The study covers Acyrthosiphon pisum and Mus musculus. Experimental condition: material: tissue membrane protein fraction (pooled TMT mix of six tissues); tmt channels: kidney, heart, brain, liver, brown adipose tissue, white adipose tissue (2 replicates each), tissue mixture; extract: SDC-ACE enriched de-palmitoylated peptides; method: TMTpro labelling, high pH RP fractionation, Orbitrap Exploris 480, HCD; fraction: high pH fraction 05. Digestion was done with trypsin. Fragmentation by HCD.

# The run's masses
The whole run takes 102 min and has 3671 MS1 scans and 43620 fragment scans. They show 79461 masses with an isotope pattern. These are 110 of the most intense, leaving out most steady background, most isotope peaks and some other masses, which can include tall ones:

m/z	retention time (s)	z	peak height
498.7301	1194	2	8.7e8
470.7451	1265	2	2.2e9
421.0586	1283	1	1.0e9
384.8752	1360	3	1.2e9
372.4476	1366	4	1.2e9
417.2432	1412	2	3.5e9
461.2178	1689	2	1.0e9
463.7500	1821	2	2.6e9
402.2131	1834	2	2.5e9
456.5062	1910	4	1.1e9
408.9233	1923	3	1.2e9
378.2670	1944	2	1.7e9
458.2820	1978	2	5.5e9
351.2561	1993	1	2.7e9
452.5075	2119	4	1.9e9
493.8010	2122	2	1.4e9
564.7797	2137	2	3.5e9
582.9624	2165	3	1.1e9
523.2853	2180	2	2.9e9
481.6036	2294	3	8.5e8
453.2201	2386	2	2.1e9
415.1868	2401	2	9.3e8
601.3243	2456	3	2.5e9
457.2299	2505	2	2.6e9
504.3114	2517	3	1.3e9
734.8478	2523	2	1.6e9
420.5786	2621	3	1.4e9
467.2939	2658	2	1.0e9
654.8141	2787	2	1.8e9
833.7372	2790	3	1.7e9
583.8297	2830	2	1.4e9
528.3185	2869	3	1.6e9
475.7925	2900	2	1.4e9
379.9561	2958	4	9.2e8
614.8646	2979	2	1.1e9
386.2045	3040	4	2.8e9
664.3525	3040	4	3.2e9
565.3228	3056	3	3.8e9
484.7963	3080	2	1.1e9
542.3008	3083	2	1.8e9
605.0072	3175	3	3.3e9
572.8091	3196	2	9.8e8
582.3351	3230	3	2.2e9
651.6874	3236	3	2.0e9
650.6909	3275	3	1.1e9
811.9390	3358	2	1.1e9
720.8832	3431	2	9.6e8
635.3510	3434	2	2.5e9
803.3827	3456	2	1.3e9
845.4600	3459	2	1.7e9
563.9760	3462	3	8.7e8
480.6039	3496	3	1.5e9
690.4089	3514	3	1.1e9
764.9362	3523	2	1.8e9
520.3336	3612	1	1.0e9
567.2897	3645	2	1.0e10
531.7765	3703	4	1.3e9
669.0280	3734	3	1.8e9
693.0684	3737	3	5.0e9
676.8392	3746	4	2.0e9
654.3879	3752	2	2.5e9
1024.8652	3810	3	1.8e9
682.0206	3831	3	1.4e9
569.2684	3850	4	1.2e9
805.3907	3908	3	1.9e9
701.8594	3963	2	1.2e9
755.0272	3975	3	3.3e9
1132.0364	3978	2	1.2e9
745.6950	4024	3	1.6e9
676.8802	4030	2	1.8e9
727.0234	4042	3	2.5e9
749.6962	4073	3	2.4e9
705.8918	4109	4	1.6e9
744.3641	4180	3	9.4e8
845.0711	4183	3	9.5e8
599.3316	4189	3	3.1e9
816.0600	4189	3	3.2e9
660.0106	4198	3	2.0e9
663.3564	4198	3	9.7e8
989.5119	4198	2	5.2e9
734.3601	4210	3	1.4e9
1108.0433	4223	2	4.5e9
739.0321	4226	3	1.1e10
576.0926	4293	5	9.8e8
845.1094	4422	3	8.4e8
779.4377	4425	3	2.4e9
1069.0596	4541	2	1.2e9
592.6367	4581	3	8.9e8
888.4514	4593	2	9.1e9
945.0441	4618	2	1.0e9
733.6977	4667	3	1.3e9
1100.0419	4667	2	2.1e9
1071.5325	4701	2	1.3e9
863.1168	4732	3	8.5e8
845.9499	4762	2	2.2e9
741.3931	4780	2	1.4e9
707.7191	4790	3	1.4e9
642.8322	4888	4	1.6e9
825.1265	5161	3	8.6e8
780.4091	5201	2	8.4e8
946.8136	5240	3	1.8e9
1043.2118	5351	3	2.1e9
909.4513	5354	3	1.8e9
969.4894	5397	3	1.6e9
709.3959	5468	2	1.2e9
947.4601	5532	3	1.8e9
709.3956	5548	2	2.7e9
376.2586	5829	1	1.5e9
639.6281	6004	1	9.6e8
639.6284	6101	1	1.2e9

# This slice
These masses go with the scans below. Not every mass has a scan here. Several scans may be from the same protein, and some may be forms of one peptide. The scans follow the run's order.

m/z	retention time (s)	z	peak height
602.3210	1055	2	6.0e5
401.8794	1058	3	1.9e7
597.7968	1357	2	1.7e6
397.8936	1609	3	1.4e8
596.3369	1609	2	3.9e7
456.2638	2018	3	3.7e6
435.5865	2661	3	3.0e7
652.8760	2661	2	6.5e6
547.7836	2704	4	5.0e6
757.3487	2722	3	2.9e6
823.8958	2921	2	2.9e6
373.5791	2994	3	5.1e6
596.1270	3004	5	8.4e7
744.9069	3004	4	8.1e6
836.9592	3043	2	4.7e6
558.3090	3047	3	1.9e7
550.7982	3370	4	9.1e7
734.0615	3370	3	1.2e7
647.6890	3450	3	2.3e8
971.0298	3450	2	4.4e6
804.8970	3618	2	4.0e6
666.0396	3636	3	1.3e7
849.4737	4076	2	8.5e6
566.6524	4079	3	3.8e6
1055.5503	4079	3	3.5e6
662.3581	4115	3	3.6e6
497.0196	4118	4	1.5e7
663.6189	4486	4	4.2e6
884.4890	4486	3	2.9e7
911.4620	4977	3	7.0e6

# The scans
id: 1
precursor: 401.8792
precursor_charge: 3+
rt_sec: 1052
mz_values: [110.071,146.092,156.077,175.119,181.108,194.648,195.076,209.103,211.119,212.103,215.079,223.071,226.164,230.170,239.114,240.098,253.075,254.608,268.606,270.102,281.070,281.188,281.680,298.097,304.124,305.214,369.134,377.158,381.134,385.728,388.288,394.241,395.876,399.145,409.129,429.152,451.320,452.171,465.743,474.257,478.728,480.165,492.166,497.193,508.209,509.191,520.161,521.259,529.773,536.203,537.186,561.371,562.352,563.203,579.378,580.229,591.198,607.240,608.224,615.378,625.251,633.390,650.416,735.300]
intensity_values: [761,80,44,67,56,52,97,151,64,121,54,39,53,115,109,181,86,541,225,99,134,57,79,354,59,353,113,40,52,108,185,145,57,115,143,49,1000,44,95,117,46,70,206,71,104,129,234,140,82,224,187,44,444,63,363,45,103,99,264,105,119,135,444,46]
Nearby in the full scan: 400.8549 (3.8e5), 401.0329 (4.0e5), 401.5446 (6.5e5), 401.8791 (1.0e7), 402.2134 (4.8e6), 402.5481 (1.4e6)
Best hit: QQC(cam)HAQK(tmtpro)
P(correct): 99%
Peak annotations: Imm-H 110.071 | int(HA-28) 181.108 | int(HA) 209.103 | y1(2+) 226.164 | b2-18 239.114 | b2-17 240.098 | b4-18(2+) 268.606 | int(C(cam)H-28) 270.102 | y2-17(2+) 281.680 | int(C(cam)H) 298.097 | b5-18(2+) 304.124 | whole tag 305.214 | int(C(cam)HA) 369.134 | b6(2+) 377.158 | y4-17(2+) 385.728 | y4(2+) 394.241 | parent-18(3+) 395.876 | b3-18 399.145 | y1 451.320 | y5-17(2+) 465.743 | y5(2+) 474.257 | int(QC(cam)HA) 497.193 | y6-17(2+) 529.773 | b4-18 536.203 | b4-17 537.186 | y2-18 561.371 | y2-17 562.352 | y2 579.378 | b5-18 607.240 | b5-17 608.224 | b5 625.251 | y3-17 633.390 | y3 650.416 | b6-18 735.300

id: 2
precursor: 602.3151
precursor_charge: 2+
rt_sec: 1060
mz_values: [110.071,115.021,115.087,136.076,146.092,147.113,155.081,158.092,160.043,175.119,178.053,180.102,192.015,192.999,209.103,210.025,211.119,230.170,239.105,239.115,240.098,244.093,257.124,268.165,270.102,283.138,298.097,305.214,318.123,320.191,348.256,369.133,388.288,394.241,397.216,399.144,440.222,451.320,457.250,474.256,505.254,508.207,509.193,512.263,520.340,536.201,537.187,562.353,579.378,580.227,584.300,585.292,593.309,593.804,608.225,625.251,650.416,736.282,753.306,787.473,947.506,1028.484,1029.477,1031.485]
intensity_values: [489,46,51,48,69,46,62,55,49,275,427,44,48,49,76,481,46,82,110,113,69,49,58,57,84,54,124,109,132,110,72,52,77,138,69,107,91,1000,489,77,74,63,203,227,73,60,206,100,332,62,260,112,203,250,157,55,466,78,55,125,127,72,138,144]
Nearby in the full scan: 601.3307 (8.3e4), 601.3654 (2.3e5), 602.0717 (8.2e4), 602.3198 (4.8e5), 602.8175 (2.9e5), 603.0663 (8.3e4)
The same neutral mass as scan 1, in a different charge state and at about the same time. Shared peaks include that scan's b5, y1, y2, y3, y4(2+) and y5(2+).
Best hit: QQC(cam)HAQK(tmtpro)
P(correct): 99%
Peak annotations: Imm-H 110.071 | int(HA) 209.103 | b2-18 239.115 | b2-17 240.098 | b2 257.124 | int(C(cam)H-28) 270.102 | int(C(cam)H) 298.097 | whole tag 305.214 | int(C(cam)HA) 369.133 | y4(2+) 394.241 | b3-18 399.144 | y1 451.320 | y5(2+) 474.256 | b4-18 536.201 | b4-17 537.187 | y2-17 562.353 | y2 579.378 | parent-18(2+) 593.309 | parent-17(2+) 593.804 | b5-17 608.225 | b5 625.251 | y3 650.416 | b6-17 736.282 | b6 753.306 | y4 787.473 | y5 947.506

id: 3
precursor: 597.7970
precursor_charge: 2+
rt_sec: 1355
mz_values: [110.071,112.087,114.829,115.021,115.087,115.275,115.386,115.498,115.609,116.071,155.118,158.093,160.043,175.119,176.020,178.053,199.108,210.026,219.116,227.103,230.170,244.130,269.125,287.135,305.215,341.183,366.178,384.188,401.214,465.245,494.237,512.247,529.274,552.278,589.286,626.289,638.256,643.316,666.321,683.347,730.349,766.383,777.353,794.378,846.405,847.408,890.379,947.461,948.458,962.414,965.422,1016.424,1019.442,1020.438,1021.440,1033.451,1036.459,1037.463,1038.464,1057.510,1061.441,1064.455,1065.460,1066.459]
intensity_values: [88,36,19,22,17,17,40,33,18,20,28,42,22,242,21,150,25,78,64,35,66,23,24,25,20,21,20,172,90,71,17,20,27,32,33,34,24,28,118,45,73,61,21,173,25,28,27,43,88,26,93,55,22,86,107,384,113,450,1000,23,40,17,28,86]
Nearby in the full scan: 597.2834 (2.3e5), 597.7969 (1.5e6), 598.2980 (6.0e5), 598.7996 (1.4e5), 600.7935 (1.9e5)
Best hit: (tmtpro)-C(cam)SNQPER
P(correct): 99%
Peak annotations: Imm-R-17 112.087 | y1-17 158.093 | y1 175.119 | y2-17 287.135 | whole tag 305.215 | y3-17 384.188 | y3 401.214 | b1 465.245 | y4-17 512.247 | y4 529.274 | b2 552.278 | parent-17(2+) 589.286 | y5-17 626.289 | y5 643.316 | b3 666.321 | y6 730.349 | a4 766.383 | b4-17 777.353 | b4 794.378

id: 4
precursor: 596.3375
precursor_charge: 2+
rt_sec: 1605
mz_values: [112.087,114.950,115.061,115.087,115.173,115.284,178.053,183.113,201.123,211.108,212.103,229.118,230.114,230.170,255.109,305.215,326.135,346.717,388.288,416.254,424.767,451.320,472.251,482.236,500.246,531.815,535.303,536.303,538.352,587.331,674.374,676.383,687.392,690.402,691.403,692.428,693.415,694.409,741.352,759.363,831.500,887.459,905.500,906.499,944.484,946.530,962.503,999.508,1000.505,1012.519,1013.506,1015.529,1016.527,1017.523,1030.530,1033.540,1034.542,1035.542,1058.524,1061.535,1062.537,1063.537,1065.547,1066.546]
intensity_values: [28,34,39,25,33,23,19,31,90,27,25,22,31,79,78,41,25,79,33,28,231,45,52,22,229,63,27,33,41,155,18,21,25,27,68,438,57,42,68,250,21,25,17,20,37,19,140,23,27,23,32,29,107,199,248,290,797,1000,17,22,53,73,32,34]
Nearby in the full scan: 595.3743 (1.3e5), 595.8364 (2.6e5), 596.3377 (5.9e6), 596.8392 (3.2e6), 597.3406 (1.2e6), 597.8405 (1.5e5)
Best hit: EVDRPGSK(tmtpro)
P(correct): 99%
Peak annotations: Imm-R-17 112.087 | a2 201.123 | b2-18 211.108 | b2 229.118 | whole tag 305.215 | b3-18 326.135 | y4(2+) 346.717 | y5-17(2+) 416.254 | y5(2+) 424.767 | y1 451.320 | a4 472.251 | b4-18 482.236 | b4 500.246 | y7(2+) 531.815 | y2 538.352 | parent-18(2+) 587.331 | y4 692.428 | b7 741.352 | y5-17 831.500 | y6-17 946.530

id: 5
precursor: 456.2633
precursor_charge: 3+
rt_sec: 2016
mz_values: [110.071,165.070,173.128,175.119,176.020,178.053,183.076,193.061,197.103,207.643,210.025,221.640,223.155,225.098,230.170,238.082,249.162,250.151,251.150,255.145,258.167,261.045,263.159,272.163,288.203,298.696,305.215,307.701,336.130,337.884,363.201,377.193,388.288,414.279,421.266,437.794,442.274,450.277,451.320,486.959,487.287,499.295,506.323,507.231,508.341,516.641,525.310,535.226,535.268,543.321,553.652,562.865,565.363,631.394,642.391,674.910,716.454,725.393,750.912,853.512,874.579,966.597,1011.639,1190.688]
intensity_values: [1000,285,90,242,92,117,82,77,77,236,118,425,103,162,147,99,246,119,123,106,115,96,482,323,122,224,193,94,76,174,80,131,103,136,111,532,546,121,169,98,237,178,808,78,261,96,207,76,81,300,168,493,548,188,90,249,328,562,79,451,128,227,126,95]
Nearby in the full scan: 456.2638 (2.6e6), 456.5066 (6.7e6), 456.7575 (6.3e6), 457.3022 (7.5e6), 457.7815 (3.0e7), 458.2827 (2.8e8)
Best hit: (tmtpro)-HTVC(cam)GGK(tmtpro)
P(correct): 99%
Peak annotations: Imm-H 110.071 | b1(2+) 221.640 | b2-18(2+) 263.159 | b2(2+) 272.163 | whole tag 305.215 | y4(2+) 363.201 | a1 414.279 | b1 442.274 | y1 451.320 | y2 508.341 | b2-18 525.310 | b2 543.321 | y3 565.363 | b3 642.391 | y4 725.393

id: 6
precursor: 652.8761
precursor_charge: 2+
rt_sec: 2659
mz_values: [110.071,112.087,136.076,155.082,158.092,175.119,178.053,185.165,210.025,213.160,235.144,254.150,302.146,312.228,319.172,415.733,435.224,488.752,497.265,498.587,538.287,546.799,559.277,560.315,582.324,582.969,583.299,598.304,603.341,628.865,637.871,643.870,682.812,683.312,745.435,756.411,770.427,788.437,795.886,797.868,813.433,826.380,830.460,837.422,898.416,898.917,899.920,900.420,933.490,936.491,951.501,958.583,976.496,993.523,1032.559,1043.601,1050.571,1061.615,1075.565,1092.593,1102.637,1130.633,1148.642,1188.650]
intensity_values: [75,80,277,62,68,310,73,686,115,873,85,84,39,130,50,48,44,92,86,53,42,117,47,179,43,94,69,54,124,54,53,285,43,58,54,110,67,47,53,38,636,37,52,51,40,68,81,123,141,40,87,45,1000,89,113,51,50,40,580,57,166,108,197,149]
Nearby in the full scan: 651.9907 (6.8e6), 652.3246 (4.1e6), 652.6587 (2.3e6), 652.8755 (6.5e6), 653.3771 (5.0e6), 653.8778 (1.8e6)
Best hit: VLVYGGRGALGSR
P(correct): 99%
Peak annotations: Imm-R-17 112.087 | Imm-Y 136.076 | y1-17 158.092 | y1 175.119 | a2 185.165 | b2 213.160 | y3-17 302.146 | b3 312.228 | y3 319.172 | y9(2+) 415.733 | y10-17(2+) 488.752 | y10(2+) 497.265 | y11-17(2+) 538.287 | y11(2+) 546.799 | y6 560.315 | y12(2+) 603.341 | parent-18(2+) 643.870 | b7 745.435 | y8-17 756.411 | y9-17 813.433 | y9 830.460 | y10-17 976.496 | y10 993.523 | b11 1043.601 | y11-17 1075.565 | y11 1092.593 | a12 1102.637 | b12 1130.633 | y12-17 1188.650

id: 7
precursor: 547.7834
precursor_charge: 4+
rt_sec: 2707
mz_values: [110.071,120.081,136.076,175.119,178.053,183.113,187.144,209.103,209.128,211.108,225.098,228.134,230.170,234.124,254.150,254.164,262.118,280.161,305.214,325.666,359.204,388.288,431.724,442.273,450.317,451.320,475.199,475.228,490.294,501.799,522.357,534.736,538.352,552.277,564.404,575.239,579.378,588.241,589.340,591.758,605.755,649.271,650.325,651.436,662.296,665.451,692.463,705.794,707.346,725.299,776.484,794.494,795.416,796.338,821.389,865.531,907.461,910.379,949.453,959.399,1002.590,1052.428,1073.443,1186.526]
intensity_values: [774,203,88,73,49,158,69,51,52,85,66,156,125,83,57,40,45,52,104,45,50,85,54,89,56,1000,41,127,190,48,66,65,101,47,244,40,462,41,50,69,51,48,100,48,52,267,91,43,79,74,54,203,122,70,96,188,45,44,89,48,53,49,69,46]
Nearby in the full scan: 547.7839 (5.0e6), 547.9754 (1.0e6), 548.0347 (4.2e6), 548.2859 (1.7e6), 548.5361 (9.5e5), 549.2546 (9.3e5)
Best hit: LNFSHGTHEYHAETIK(tmtpro)
P(correct): 99%
Peak annotations: Imm-H 110.071 | Imm-F 120.081 | Imm-Y 136.076 | int(HA) 209.103 | b2-17 211.108 | int(SH) 225.098 | b2 228.134 | int(NF-28) 234.124 | int(NF) 262.118 | whole tag 305.214 | y1 451.320 | y6(2+) 501.799 | y2 564.404 | b11(2+) 662.296 | y3 665.451 | y4-18 776.484 | y4 794.494 | y11(2+) 795.416 | y5 865.531 | y13(2+) 907.461 | y6 1002.590 | b10 1186.526

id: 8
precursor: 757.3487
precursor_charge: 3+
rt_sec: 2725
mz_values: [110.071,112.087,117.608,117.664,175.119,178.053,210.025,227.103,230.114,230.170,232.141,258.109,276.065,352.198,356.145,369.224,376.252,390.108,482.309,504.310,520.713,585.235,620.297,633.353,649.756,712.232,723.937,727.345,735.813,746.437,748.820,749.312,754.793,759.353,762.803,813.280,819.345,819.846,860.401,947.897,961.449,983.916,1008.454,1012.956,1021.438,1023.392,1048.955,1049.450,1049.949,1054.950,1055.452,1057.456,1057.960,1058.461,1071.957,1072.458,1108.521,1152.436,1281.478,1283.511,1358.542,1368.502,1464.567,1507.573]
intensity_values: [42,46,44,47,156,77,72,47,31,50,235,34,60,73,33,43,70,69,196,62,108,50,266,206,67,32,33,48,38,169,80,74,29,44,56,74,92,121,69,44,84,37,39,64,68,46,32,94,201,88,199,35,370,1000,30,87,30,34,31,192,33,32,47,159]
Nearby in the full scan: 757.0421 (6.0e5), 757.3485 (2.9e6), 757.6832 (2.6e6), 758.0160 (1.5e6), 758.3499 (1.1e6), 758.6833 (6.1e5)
Best hit: (tmtpro)-AQELPEEEARTC(cam)C(cam)GC(cam)R
P(correct): 99%
Peak annotations: Imm-R-17 112.087 | y1 175.119 | int(PEE) 356.145 | b1 376.252 | b2 504.310 | y8(2+) 520.713 | y9(2+) 585.235 | b3 633.353 | y10(2+) 649.756 | y5 712.232 | b4 746.437 | y12(2+) 762.803 | y6 813.280 | y13(2+) 819.345 | y13(2+) 13C 819.846 | y15(2+) 947.897 | y8-17 1023.392 | y9-17 1152.436 | y10-17 1281.478 | y12-17 1507.573

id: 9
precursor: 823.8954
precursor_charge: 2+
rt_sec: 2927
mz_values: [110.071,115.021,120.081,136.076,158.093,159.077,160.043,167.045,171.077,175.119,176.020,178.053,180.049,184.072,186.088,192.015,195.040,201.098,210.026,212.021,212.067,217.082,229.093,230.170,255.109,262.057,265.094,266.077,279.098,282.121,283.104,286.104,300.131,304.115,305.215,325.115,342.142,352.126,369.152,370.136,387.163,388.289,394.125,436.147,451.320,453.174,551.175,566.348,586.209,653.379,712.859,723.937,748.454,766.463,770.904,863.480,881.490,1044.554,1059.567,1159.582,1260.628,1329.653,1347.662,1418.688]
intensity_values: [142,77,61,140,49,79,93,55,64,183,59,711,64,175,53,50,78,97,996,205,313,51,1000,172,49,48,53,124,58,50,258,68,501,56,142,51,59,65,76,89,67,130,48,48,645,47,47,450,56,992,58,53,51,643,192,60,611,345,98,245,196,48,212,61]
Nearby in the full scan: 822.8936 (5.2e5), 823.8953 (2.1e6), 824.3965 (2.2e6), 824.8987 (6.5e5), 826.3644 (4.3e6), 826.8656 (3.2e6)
Best hit: NNASTDYDLSDK(tmtpro)
P(correct): 99%
Peak annotations: Imm-Y 136.076 | int(NA-28) 158.093 | int(AS) 159.077 | int(NA) 186.088 | a2 201.098 | b2-17 212.067 | int(TD) 217.082 | b2 229.093 | int(DY) 279.098 | b3-18 282.121 | b3-17 283.104 | int(STD-18) 286.104 | b3 300.131 | int(STD) 304.115 | whole tag 305.215 | b4-18 369.152 | b4-17 370.136 | b4 387.163 | int(DYD) 394.125 | y1 451.320 | y2 566.348 | b6-17 586.209 | y3 653.379 | y4-18 748.454 | y4 766.463 | y5-18 863.480 | y5 881.490 | y6 1044.554 | y7 1159.582 | y8 1260.628 | y9-18 1329.653 | y9 1347.662 | y10 1418.688

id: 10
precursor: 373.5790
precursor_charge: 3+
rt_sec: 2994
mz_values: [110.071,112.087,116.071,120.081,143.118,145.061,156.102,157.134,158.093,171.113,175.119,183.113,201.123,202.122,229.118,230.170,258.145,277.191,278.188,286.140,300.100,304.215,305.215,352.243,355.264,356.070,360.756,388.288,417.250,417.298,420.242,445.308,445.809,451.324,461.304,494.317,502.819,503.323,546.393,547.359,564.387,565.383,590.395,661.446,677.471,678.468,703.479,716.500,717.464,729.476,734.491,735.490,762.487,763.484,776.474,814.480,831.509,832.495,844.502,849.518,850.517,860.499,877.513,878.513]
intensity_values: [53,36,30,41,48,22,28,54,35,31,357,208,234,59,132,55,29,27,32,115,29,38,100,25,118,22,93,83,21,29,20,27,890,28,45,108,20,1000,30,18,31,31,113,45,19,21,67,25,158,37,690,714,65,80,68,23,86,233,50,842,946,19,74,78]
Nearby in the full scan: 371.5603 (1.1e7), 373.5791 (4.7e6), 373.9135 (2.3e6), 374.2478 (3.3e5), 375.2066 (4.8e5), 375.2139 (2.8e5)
Best hit: LDGLLK(tmtpro)R
P(correct): 50%
Other candidates: IDGLLK(tmtpro)R (confidence 50%)
The I/L forms fit the peaks equally well.
Peak annotations (top candidate): Imm-R-17 112.087 | y1-17 158.093 | y1 175.119 | a2 201.123 | b2 229.118 | a3 258.145 | b3 286.140 | y2(2+) 304.215 | whole tag 305.215 | y3-17(2+) 352.243 | y3(2+) 360.756 | y4(2+) 417.298 | y5(2+) 445.809 | y6-18(2+) 494.317 | y6(2+) 503.323 | y2-17 590.395 | y3-17 703.479 | int(GLLK(tmtpro)) 716.500

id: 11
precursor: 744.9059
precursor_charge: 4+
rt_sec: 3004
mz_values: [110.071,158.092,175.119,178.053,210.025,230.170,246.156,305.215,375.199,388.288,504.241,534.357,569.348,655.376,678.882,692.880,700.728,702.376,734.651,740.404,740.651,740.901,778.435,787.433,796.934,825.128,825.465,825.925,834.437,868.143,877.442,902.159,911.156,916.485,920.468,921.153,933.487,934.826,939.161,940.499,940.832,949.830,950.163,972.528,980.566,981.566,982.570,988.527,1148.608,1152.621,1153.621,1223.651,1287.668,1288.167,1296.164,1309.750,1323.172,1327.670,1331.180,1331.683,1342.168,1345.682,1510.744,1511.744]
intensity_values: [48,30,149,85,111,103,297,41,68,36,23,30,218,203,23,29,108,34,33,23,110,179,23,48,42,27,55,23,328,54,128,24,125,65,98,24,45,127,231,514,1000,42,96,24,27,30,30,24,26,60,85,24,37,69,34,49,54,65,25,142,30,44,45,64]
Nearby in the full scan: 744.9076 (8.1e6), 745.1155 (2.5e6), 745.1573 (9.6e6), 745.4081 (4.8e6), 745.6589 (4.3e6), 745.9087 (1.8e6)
Best hit: (tmtpro)-K(tmtpro)REDC(cam)SPADK(tmtpro)PYIEEAR
P(correct): 99%
Peak annotations: y1-17 158.092 | y1 175.119 | y2 246.156 | whole tag 305.215 | y3 375.199 | y4 504.241 | b4(2+) 569.348 | y8(2+) 655.376 | b6(2+) 692.880 | b10(3+) 700.728 | parent-18(4+) 740.404 | parent-17(4+) 740.651 | parent-17(4+) 13C 740.901 | b12(3+) 787.433 | y11(2+) 796.934 | b13(3+) 825.128 | b13(3+) 13C 825.465 | b9-17(2+) 825.925 | b9(2+) 834.437 | b14(3+) 868.143 | y7 877.442 | b15(3+) 911.156 | y13(2+) 920.468 | y8 1309.750

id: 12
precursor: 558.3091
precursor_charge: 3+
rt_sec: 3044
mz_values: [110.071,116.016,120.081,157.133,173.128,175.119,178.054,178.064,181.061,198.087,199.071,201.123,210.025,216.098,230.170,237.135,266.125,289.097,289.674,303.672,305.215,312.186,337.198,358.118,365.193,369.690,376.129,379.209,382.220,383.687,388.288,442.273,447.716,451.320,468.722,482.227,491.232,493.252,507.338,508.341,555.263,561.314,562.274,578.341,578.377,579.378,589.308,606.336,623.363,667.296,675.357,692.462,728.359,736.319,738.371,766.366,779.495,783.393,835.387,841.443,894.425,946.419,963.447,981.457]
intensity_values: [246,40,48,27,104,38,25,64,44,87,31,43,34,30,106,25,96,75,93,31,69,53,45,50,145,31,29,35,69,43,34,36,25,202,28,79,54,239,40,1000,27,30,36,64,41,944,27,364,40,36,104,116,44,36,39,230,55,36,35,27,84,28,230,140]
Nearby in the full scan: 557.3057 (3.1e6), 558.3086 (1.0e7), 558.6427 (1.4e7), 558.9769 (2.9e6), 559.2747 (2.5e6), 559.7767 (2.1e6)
Best hit: GAVHQLC(cam)QSLAGK(tmtpro)
P(correct): 99%
Peak annotations: Imm-H 110.071 | int(SL-28) 173.128 | int(QS-18) 198.087 | int(SL) 201.123 | int(QS) 216.098 | int(VH) 237.135 | int(HQ) 266.125 | int(C(cam)Q) 289.097 | b6(2+) 303.672 | whole tag 305.215 | a4 337.198 | int(C(cam)QS-18) 358.118 | b4 365.193 | int(C(cam)QS) 376.129 | int(HQL) 379.209 | b7(2+) 383.687 | b8(2+) 447.716 | y1 451.320 | b9-18(2+) 482.227 | b9(2+) 491.232 | b5 493.252 | y2 508.341 | a6 578.341 | y3 579.378 | b6-17 589.308 | b6 606.336 | y4 692.462 | a7 738.371 | b7 766.366 | y5 779.495 | b8 894.425 | b9-18 963.447 | b9 981.457

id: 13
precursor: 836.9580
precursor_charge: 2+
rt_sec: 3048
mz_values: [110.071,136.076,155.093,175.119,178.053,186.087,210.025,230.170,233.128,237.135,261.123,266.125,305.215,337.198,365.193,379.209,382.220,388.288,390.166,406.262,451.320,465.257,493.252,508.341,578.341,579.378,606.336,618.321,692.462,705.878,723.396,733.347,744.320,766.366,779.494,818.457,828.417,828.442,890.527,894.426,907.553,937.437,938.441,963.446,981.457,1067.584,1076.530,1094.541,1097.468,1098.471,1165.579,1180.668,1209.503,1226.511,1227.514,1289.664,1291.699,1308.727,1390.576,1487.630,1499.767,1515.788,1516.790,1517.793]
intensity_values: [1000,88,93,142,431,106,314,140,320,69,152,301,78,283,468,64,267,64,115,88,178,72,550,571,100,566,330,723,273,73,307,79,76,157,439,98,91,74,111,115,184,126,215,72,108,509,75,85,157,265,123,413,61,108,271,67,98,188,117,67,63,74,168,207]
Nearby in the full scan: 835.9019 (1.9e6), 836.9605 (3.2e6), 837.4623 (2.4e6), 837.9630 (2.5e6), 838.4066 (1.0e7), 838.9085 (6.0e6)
Same neutral mass as scan 12, in a different charge state and at about the same time. The peaks in common include scan 12's b7, b8, b9, y1, y2, y3, y4 and y5.
Best hit: GAVHQLC(cam)QSLAGK(tmtpro)
P(correct): 99%
Peak annotations: Imm-H 110.071 | int(VH) 237.135 | int(HQ) 266.125 | whole tag 305.215 | a4 337.198 | b4 365.193 | int(HQL) 379.209 | y1 451.320 | a5 465.257 | b5 493.252 | y2 508.341 | a6 578.341 | y3 579.378 | b6 606.336 | y4 692.462 | y10(2+) 723.396 | b7 766.366 | y5 779.494 | parent-17(2+) 828.442 | y6-17 890.527 | b8 894.426 | y6 907.553 | b9-18 963.446 | b9 981.457 | y7 1067.584 | b10-18 1076.530 | b10 1094.541 | b11 1165.579 | y8 1180.668 | y9-17 1291.699 | y9 1308.727

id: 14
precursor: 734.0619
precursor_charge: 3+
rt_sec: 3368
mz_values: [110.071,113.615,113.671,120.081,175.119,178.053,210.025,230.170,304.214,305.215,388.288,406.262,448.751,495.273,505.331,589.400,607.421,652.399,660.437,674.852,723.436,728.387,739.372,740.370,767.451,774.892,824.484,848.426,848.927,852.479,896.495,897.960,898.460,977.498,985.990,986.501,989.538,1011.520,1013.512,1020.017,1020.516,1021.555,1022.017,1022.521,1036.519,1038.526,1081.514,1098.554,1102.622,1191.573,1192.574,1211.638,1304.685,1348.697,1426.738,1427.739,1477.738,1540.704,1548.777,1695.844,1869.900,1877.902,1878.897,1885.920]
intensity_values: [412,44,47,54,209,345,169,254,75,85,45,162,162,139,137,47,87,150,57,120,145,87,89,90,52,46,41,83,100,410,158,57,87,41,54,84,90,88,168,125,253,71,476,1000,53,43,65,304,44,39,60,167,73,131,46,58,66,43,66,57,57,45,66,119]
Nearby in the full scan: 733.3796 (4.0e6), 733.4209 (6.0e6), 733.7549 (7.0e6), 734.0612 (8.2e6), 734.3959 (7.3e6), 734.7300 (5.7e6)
Best hit: (tmtpro)-TVFAEHISDEC(cam)K(tmtpro)R
P(correct): 99%
Peak annotations: Imm-H 110.071 | Imm-F 120.081 | y1 175.119 | y2(2+) 304.214 | whole tag 305.215 | b1 406.262 | y4(2+) 448.751 | b6(2+) 495.273 | b2 505.331 | y2 607.421 | b3 652.399 | y8(2+) 674.852 | b4 723.436 | parent-17(3+) 728.387 | y9(2+) 739.372 | y3 767.451 | y10(2+) 774.892 | a5 824.484 | y11(2+) 848.426 | y11(2+) 13C 848.927 | b5 852.479 | y4 896.495 | y12(2+) 897.960 | y12(2+) 13C 898.460 | b6 989.538 | y5 1011.520 | y6 1098.554 | b7 1102.622 | y7 1211.638 | b9 1304.685 | y8 1348.697 | y9 1477.738 | y10 1548.777 | y11 1695.844

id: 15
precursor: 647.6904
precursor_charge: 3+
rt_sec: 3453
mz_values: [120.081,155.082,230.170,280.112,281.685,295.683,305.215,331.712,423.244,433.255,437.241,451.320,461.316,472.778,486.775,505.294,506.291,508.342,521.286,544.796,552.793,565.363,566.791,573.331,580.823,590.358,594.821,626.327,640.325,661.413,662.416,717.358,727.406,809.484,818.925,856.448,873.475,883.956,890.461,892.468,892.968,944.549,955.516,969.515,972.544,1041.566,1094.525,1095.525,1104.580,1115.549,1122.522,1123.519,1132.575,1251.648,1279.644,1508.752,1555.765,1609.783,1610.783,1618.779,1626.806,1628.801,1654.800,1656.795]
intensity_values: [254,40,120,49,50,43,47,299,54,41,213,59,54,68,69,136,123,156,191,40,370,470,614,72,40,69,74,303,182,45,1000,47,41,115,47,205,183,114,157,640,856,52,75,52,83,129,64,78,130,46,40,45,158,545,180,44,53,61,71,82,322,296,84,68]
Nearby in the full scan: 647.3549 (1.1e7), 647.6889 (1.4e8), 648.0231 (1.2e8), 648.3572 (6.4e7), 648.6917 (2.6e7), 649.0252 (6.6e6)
Best hit: (tmtpro)-REPGEVC(cam)FPGGK(tmtpro)
P(correct): 99%
Peak annotations: Imm-F 120.081 | int(PG) 155.082 | b2(2+) 295.683 | whole tag 305.215 | y4(2+) 331.712 | b5(2+) 437.241 | y1 451.320 | b1 461.316 | b6(2+) 486.775 | y2 508.342 | y3 565.363 | b7(2+) 566.791 | b2-17 573.331 | b2 590.358 | b8(2+) 640.325 | y4 662.416 | b10(2+) 717.358 | b4-17 727.406 | y5 809.484 | b5-17 856.448 | b5 873.475 | a6 944.549 | b6-17 955.516 | y6 969.515 | b6 972.544 | a7 1104.580 | b7-17 1115.549 | b7 1132.575 | a8 1251.648 | b8 1279.644

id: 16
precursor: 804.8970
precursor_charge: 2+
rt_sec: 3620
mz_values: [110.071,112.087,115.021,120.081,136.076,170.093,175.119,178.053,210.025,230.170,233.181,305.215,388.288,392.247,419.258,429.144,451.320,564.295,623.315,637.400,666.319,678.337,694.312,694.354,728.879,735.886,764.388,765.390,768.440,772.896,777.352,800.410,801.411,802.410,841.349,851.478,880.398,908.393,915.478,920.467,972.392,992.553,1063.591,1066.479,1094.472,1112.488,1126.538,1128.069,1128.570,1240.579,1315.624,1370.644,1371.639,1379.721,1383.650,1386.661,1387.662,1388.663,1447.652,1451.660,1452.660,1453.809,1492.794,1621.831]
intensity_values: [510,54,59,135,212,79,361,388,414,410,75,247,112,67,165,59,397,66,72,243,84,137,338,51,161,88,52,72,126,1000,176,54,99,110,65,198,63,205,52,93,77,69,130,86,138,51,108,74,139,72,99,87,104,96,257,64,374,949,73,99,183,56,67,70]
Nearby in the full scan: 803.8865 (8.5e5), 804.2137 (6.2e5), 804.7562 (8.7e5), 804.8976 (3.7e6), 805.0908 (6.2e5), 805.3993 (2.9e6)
Best hit: (tmtpro)-NC(cam)DM(ox)MWK(tmtpro)
P(correct): 90%
Peak annotations: whole tag 305.215 | b1 419.258 | y1 451.320 | y2 637.400 | a3 666.319 | b3 694.312 | y3 768.440 | parent-64(2+) 772.896 | b4-64 777.352 | b4 841.349 | y4-64 851.478 | b5-64 908.393 | y4 915.478 | b5 972.392 | b6-64 1094.472 | y6-64 1126.538

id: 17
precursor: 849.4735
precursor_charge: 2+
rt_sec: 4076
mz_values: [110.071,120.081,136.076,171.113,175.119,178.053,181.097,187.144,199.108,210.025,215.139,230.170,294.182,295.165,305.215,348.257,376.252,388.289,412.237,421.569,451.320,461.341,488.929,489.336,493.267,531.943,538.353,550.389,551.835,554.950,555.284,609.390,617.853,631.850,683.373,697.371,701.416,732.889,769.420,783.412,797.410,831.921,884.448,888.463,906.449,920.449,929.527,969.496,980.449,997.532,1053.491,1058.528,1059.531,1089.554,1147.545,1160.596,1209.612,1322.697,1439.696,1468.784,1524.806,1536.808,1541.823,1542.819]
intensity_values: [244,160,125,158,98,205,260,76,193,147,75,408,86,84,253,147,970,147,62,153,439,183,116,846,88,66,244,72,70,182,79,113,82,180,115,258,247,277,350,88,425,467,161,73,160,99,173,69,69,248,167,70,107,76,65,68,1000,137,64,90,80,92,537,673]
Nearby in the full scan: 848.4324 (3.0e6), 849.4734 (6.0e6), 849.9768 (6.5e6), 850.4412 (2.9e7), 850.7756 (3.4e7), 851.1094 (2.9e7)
Best hit: (tmtpro)-AIPDLDC(cam)ASK(tmtpro)
P(correct): 99%
Peak annotations: whole tag 305.215 | a1 348.257 | b1 376.252 | y1 451.320 | a2 461.341 | b2 489.336 | y2 538.353 | y3 609.390 | b4 701.416 | y4 769.420 | y5 884.448 | b6 929.527 | y6 997.532 | b7 1089.554 | b8 1160.596 | y8 1209.612 | y9 1322.697

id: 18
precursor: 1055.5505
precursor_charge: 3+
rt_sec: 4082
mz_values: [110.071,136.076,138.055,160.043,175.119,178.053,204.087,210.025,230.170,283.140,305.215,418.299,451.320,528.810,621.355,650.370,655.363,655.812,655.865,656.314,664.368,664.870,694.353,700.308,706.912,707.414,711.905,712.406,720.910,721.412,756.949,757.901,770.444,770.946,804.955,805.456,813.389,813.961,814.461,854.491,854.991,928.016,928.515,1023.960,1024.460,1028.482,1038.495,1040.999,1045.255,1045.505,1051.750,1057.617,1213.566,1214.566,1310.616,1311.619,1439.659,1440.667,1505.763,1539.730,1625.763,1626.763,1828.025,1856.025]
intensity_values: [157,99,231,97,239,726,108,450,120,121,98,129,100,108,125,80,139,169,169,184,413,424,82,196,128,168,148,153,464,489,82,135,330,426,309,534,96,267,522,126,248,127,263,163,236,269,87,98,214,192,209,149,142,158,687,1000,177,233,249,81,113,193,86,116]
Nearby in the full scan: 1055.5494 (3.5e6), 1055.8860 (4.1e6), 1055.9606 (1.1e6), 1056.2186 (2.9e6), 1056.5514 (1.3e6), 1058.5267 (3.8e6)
Best hit: (tmtpro)-LRPAEGQPSSLVSVEPGQGGTITTC(cam)YR
P(correct): 99%
Peak annotations: Imm-Y 136.076 | y1 175.119 | int(GQP) 283.140 | whole tag 305.215 | b1 418.299 | b7(2+) 528.810 | b10-18(2+) 655.363 | y12(2+) 655.812 | b10-18(2+) 13C 655.865 | y12(2+) 13C 656.314 | b10(2+) 664.368 | b10(2+) 13C 664.870 | y5 700.308 | b11-18(2+) 711.905 | b11-18(2+) 13C 712.406 | b11(2+) 720.910 | b11(2+) 13C 721.412 | b12(2+) 770.444 | b12(2+) 13C 770.946 | b13-18(2+) 804.955 | b13-18(2+) 13C 805.456 | y6 813.389 | b13(2+) 813.961 | b13(2+) 13C 814.461 | b15(2+) 928.016 | b15(2+) 13C 928.515 | y9 1028.482 | y11 1213.566 | y11 13C 1214.566 | y12 1310.616 | y12 13C 1311.619 | y13 1439.659 | y13 13C 1440.667 | y15 1625.763 | y15 13C 1626.763

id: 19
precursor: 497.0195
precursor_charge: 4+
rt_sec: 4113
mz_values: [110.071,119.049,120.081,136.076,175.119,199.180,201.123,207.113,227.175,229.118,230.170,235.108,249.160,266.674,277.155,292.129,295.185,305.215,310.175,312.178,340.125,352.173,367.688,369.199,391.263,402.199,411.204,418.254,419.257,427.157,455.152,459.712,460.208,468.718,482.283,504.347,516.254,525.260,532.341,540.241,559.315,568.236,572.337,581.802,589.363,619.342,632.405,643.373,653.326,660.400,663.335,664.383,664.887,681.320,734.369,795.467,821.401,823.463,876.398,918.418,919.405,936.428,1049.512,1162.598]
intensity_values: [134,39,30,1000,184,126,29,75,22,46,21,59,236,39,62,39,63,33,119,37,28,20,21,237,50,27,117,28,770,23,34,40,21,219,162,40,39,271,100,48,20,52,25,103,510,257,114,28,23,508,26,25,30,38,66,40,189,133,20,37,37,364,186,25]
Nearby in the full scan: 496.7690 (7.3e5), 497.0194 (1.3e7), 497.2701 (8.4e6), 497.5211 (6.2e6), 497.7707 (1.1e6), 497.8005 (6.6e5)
Best hit: (tmtpro)-NLGAYIIDSDHLGHR
P(correct): 99%
Peak annotations: Imm-H 110.071 | Imm-Y 136.076 | y1 175.119 | int(II-28) 199.180 | int(ID-28) 201.123 | int(AY-28) 207.113 | int(II) 227.175 | int(ID) 229.118 | int(AY) 235.108 | int(YI-28) 249.160 | int(YI) 277.155 | int(GAY) 292.129 | whole tag 305.215 | y5(2+) 310.175 | y2 312.178 | int(SDH) 340.125 | y3-17 352.173 | y6(2+) 367.688 | y3 369.199 | a1 391.263 | y7-18(2+) 402.199 | y7(2+) 411.204 | b1 419.257 | int(DSDH) 455.152 | y8-18(2+) 459.712 | y8-17(2+) 460.208 | y8(2+) 468.718 | y4 482.283 | a2 504.347 | y9-18(2+) 516.254 | y9(2+) 525.260 | b2 532.341 | b3-17 572.337 | y10(2+) 581.802 | b3 589.363 | y5 619.342 | a4 632.405 | b4-17 643.373 | b4 660.400 | y11(2+) 663.335 | y6 734.369 | a5 795.467 | y7 821.401 | b5 823.463 | y8-18 918.418 | y8-17 919.405 | y8 936.428 | y9 1049.512 | y10 1162.598

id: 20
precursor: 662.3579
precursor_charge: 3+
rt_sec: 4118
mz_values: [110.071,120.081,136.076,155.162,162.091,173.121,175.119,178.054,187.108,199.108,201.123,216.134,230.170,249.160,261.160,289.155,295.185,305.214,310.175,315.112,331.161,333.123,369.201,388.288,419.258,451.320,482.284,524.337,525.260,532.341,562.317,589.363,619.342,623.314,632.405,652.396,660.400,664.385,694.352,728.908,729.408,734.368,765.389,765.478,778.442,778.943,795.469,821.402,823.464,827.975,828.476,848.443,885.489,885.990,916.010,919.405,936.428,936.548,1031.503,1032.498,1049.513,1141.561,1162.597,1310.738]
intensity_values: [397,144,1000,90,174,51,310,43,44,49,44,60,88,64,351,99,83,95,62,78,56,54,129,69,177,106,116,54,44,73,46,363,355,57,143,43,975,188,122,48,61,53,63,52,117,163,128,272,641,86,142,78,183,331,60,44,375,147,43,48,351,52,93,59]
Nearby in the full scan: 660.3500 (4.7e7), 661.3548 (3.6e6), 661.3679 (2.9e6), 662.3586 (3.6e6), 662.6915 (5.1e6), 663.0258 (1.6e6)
Same neutral mass as scan 19, at another charge and at about the same time. Shared peaks include that scan's y5, y5(2+), y6, y7, y8, y9, y9(2+) and y10.
Best hit: (tmtpro)-NLGAYIIDSDHLGHR
P(correct): 99%
Peak annotations: Imm-H 110.071 | Imm-Y 136.076 | y1 175.119 | whole tag 305.214 | y5(2+) 310.175 | y3 369.201 | b1 419.258 | y4 482.284 | y9(2+) 525.260 | b2 532.341 | b3 589.363 | y5 619.342 | a4 632.405 | b4 660.400 | y6 734.368 | a5 795.469 | y7 821.402 | b5 823.464 | y8-17 919.405 | y8 936.428 | b6 936.548 | y9-18 1031.503 | y9-18 13C 1032.498 | y9 1049.513 | y10 1162.597

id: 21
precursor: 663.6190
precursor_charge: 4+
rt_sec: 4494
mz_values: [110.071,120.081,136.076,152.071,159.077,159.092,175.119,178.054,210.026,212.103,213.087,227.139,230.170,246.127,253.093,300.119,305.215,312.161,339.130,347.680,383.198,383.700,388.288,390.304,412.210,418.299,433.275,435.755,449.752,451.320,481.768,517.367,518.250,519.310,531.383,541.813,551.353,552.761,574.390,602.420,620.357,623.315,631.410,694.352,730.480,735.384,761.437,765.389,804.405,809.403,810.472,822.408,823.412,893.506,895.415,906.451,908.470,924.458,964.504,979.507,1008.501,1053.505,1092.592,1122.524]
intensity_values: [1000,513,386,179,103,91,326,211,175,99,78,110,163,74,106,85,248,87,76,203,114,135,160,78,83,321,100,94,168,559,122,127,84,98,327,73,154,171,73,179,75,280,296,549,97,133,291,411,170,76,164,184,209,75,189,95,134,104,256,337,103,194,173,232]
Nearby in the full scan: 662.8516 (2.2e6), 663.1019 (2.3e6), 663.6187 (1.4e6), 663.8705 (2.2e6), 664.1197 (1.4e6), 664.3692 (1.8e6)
Best hit: (tmtpro)-DVTDC(cam)LLIEM(ox)EK(tmtpro)EK(tmtpro)
P(correct): 90%
Peak annotations: whole tag 305.215 | y1 451.320 | b2 519.310 | b3 620.357 | b4 735.384 | b5 895.415 | b6 1008.501

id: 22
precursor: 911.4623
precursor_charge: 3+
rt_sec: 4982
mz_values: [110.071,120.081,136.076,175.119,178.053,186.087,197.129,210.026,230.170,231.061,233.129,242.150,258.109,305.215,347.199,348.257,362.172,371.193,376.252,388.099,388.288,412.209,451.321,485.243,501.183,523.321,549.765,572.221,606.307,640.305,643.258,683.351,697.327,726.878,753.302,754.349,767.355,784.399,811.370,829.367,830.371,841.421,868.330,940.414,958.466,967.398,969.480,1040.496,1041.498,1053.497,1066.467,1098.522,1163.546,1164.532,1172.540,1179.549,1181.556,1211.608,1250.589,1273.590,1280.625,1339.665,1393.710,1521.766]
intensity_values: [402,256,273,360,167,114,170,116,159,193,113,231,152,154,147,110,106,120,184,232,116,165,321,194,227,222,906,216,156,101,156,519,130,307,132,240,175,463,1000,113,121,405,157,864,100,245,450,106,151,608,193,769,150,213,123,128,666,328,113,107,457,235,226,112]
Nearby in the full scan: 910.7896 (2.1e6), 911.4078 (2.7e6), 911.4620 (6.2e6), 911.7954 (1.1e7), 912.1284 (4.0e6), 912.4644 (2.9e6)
Best hit: (tmtpro)-AFC(cam)TGQELQLVQLEGGGGSGTYR
P(correct): 99%
Peak annotations: Imm-F 120.081 | Imm-Y 136.076 | y1 175.119 | int(GQ) 186.087 | int(LQ) 242.150 | int(QE) 258.109 | whole tag 305.215 | a1 348.257 | int(QEL) 371.193 | b1 376.252 | b2 523.321 | y6 640.305 | b3 683.351 | y7 697.327 | y8 754.349 | b4 784.399 | y9 811.370 | b5 841.421 | y10 940.414 | b6 969.480 | y11 1053.497 | b7 1098.522 | y12-18 1163.546 | y12-17 1164.532 | y12 1181.556 | b8 1211.608 | y13 1280.625 | b9 1339.665 | y14 1393.710 | y15 1521.766

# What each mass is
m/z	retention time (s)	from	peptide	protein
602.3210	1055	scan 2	QQC(cam)HAQK(tmtpro)	Cmbl
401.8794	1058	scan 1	QQC(cam)HAQK(tmtpro)	Cmbl
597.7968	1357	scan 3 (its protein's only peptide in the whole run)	(tmtpro)-C(cam)SNQPER	Tbce (rests on one peptide)
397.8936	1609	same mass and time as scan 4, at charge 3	EVDRPGSK(tmtpro)	Rpl3
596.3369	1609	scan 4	EVDRPGSK(tmtpro)	Rpl3
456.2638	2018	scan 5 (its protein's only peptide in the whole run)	(tmtpro)-HTVC(cam)GGK(tmtpro)	Atg2b (rests on one peptide)
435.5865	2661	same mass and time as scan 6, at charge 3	VLVYGGRGALGSR	Qdpr
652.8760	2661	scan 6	VLVYGGRGALGSR	Qdpr
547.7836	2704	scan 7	LNFSHGTHEYHAETIK(tmtpro)	Pkm
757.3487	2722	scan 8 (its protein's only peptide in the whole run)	(tmtpro)-AQELPEEEARTC(cam)C(cam)GC(cam)R	Sspn (rests on one peptide)
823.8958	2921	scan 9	NNASTDYDLSDK(tmtpro)	Rpl3
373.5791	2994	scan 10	LDGLLK(tmtpro)R (I or L uncertain)	Srcin1
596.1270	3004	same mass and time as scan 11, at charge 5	(tmtpro)-K(tmtpro)REDC(cam)SPADK(tmtpro)PYIEEAR	Cmbl
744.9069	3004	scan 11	(tmtpro)-K(tmtpro)REDC(cam)SPADK(tmtpro)PYIEEAR	Cmbl
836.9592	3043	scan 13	GAVHQLC(cam)QSLAGK(tmtpro)	Qdpr
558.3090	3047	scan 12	GAVHQLC(cam)QSLAGK(tmtpro)	Qdpr
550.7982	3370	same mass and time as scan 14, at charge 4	(tmtpro)-TVFAEHISDEC(cam)K(tmtpro)R	Rpl3
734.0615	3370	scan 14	(tmtpro)-TVFAEHISDEC(cam)K(tmtpro)R	Rpl3
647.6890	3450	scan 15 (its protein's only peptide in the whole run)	(tmtpro)-REPGEVC(cam)FPGGK(tmtpro)	Nudt7 (rests on one peptide)
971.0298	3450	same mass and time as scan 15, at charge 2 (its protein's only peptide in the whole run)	(tmtpro)-REPGEVC(cam)FPGGK(tmtpro)	Nudt7 (rests on one peptide)
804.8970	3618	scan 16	(tmtpro)-NC(cam)DM(ox)MWK(tmtpro)	Qdpr
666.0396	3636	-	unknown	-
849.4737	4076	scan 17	(tmtpro)-AIPDLDC(cam)ASK(tmtpro)	Srcin1
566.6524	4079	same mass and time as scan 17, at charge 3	(tmtpro)-AIPDLDC(cam)ASK(tmtpro)	Srcin1
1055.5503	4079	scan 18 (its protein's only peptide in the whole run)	(tmtpro)-LRPAEGQPSSLVSVEPGQGGTITTC(cam)YR	Kifc2 (rests on one peptide)
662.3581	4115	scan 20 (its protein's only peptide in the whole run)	(tmtpro)-NLGAYIIDSDHLGHR	Coasy (rests on one peptide)
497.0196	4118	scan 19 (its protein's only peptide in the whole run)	(tmtpro)-NLGAYIIDSDHLGHR	Coasy (rests on one peptide)
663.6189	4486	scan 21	(tmtpro)-DVTDC(cam)LLIEM(ox)EK(tmtpro)EK(tmtpro)	Cyp2e1
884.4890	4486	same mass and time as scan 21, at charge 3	(tmtpro)-DVTDC(cam)LLIEM(ox)EK(tmtpro)EK(tmtpro)	Cyp2e1
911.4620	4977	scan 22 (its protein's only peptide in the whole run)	(tmtpro)-AFC(cam)TGQELQLVQLEGGGGSGTYR	Ehbp1l1 (rests on one peptide)

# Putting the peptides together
- Scans 1, 2 and 11: 2 peptides of Carboxymethylenebutenolidase homolog (Cmbl, Q8R1G2). These scans cover residues 119-125 and 218-234 of its 245 residues.
- Scans 4, 9 and 14: 3 peptides of Large ribosomal subunit protein uL3 (Rpl3, P27659). These scans cover residues 59-66, 104-116 and 301-312 of its 403 residues.
- Scans 6, 12, 13 and 16: 3 peptides of Dihydropteridine reductase (Qdpr, Q8BVI4). These scans cover residues 10-22, 100-106 and 152-164 of its 241 residues.
- Scans 10 and 17: 2 peptides of SRC kinase signaling inhibitor 1 (Srcin1, Q9QWI6). These scans cover residues 875-881 and 1011-1020 of its 1250 residues.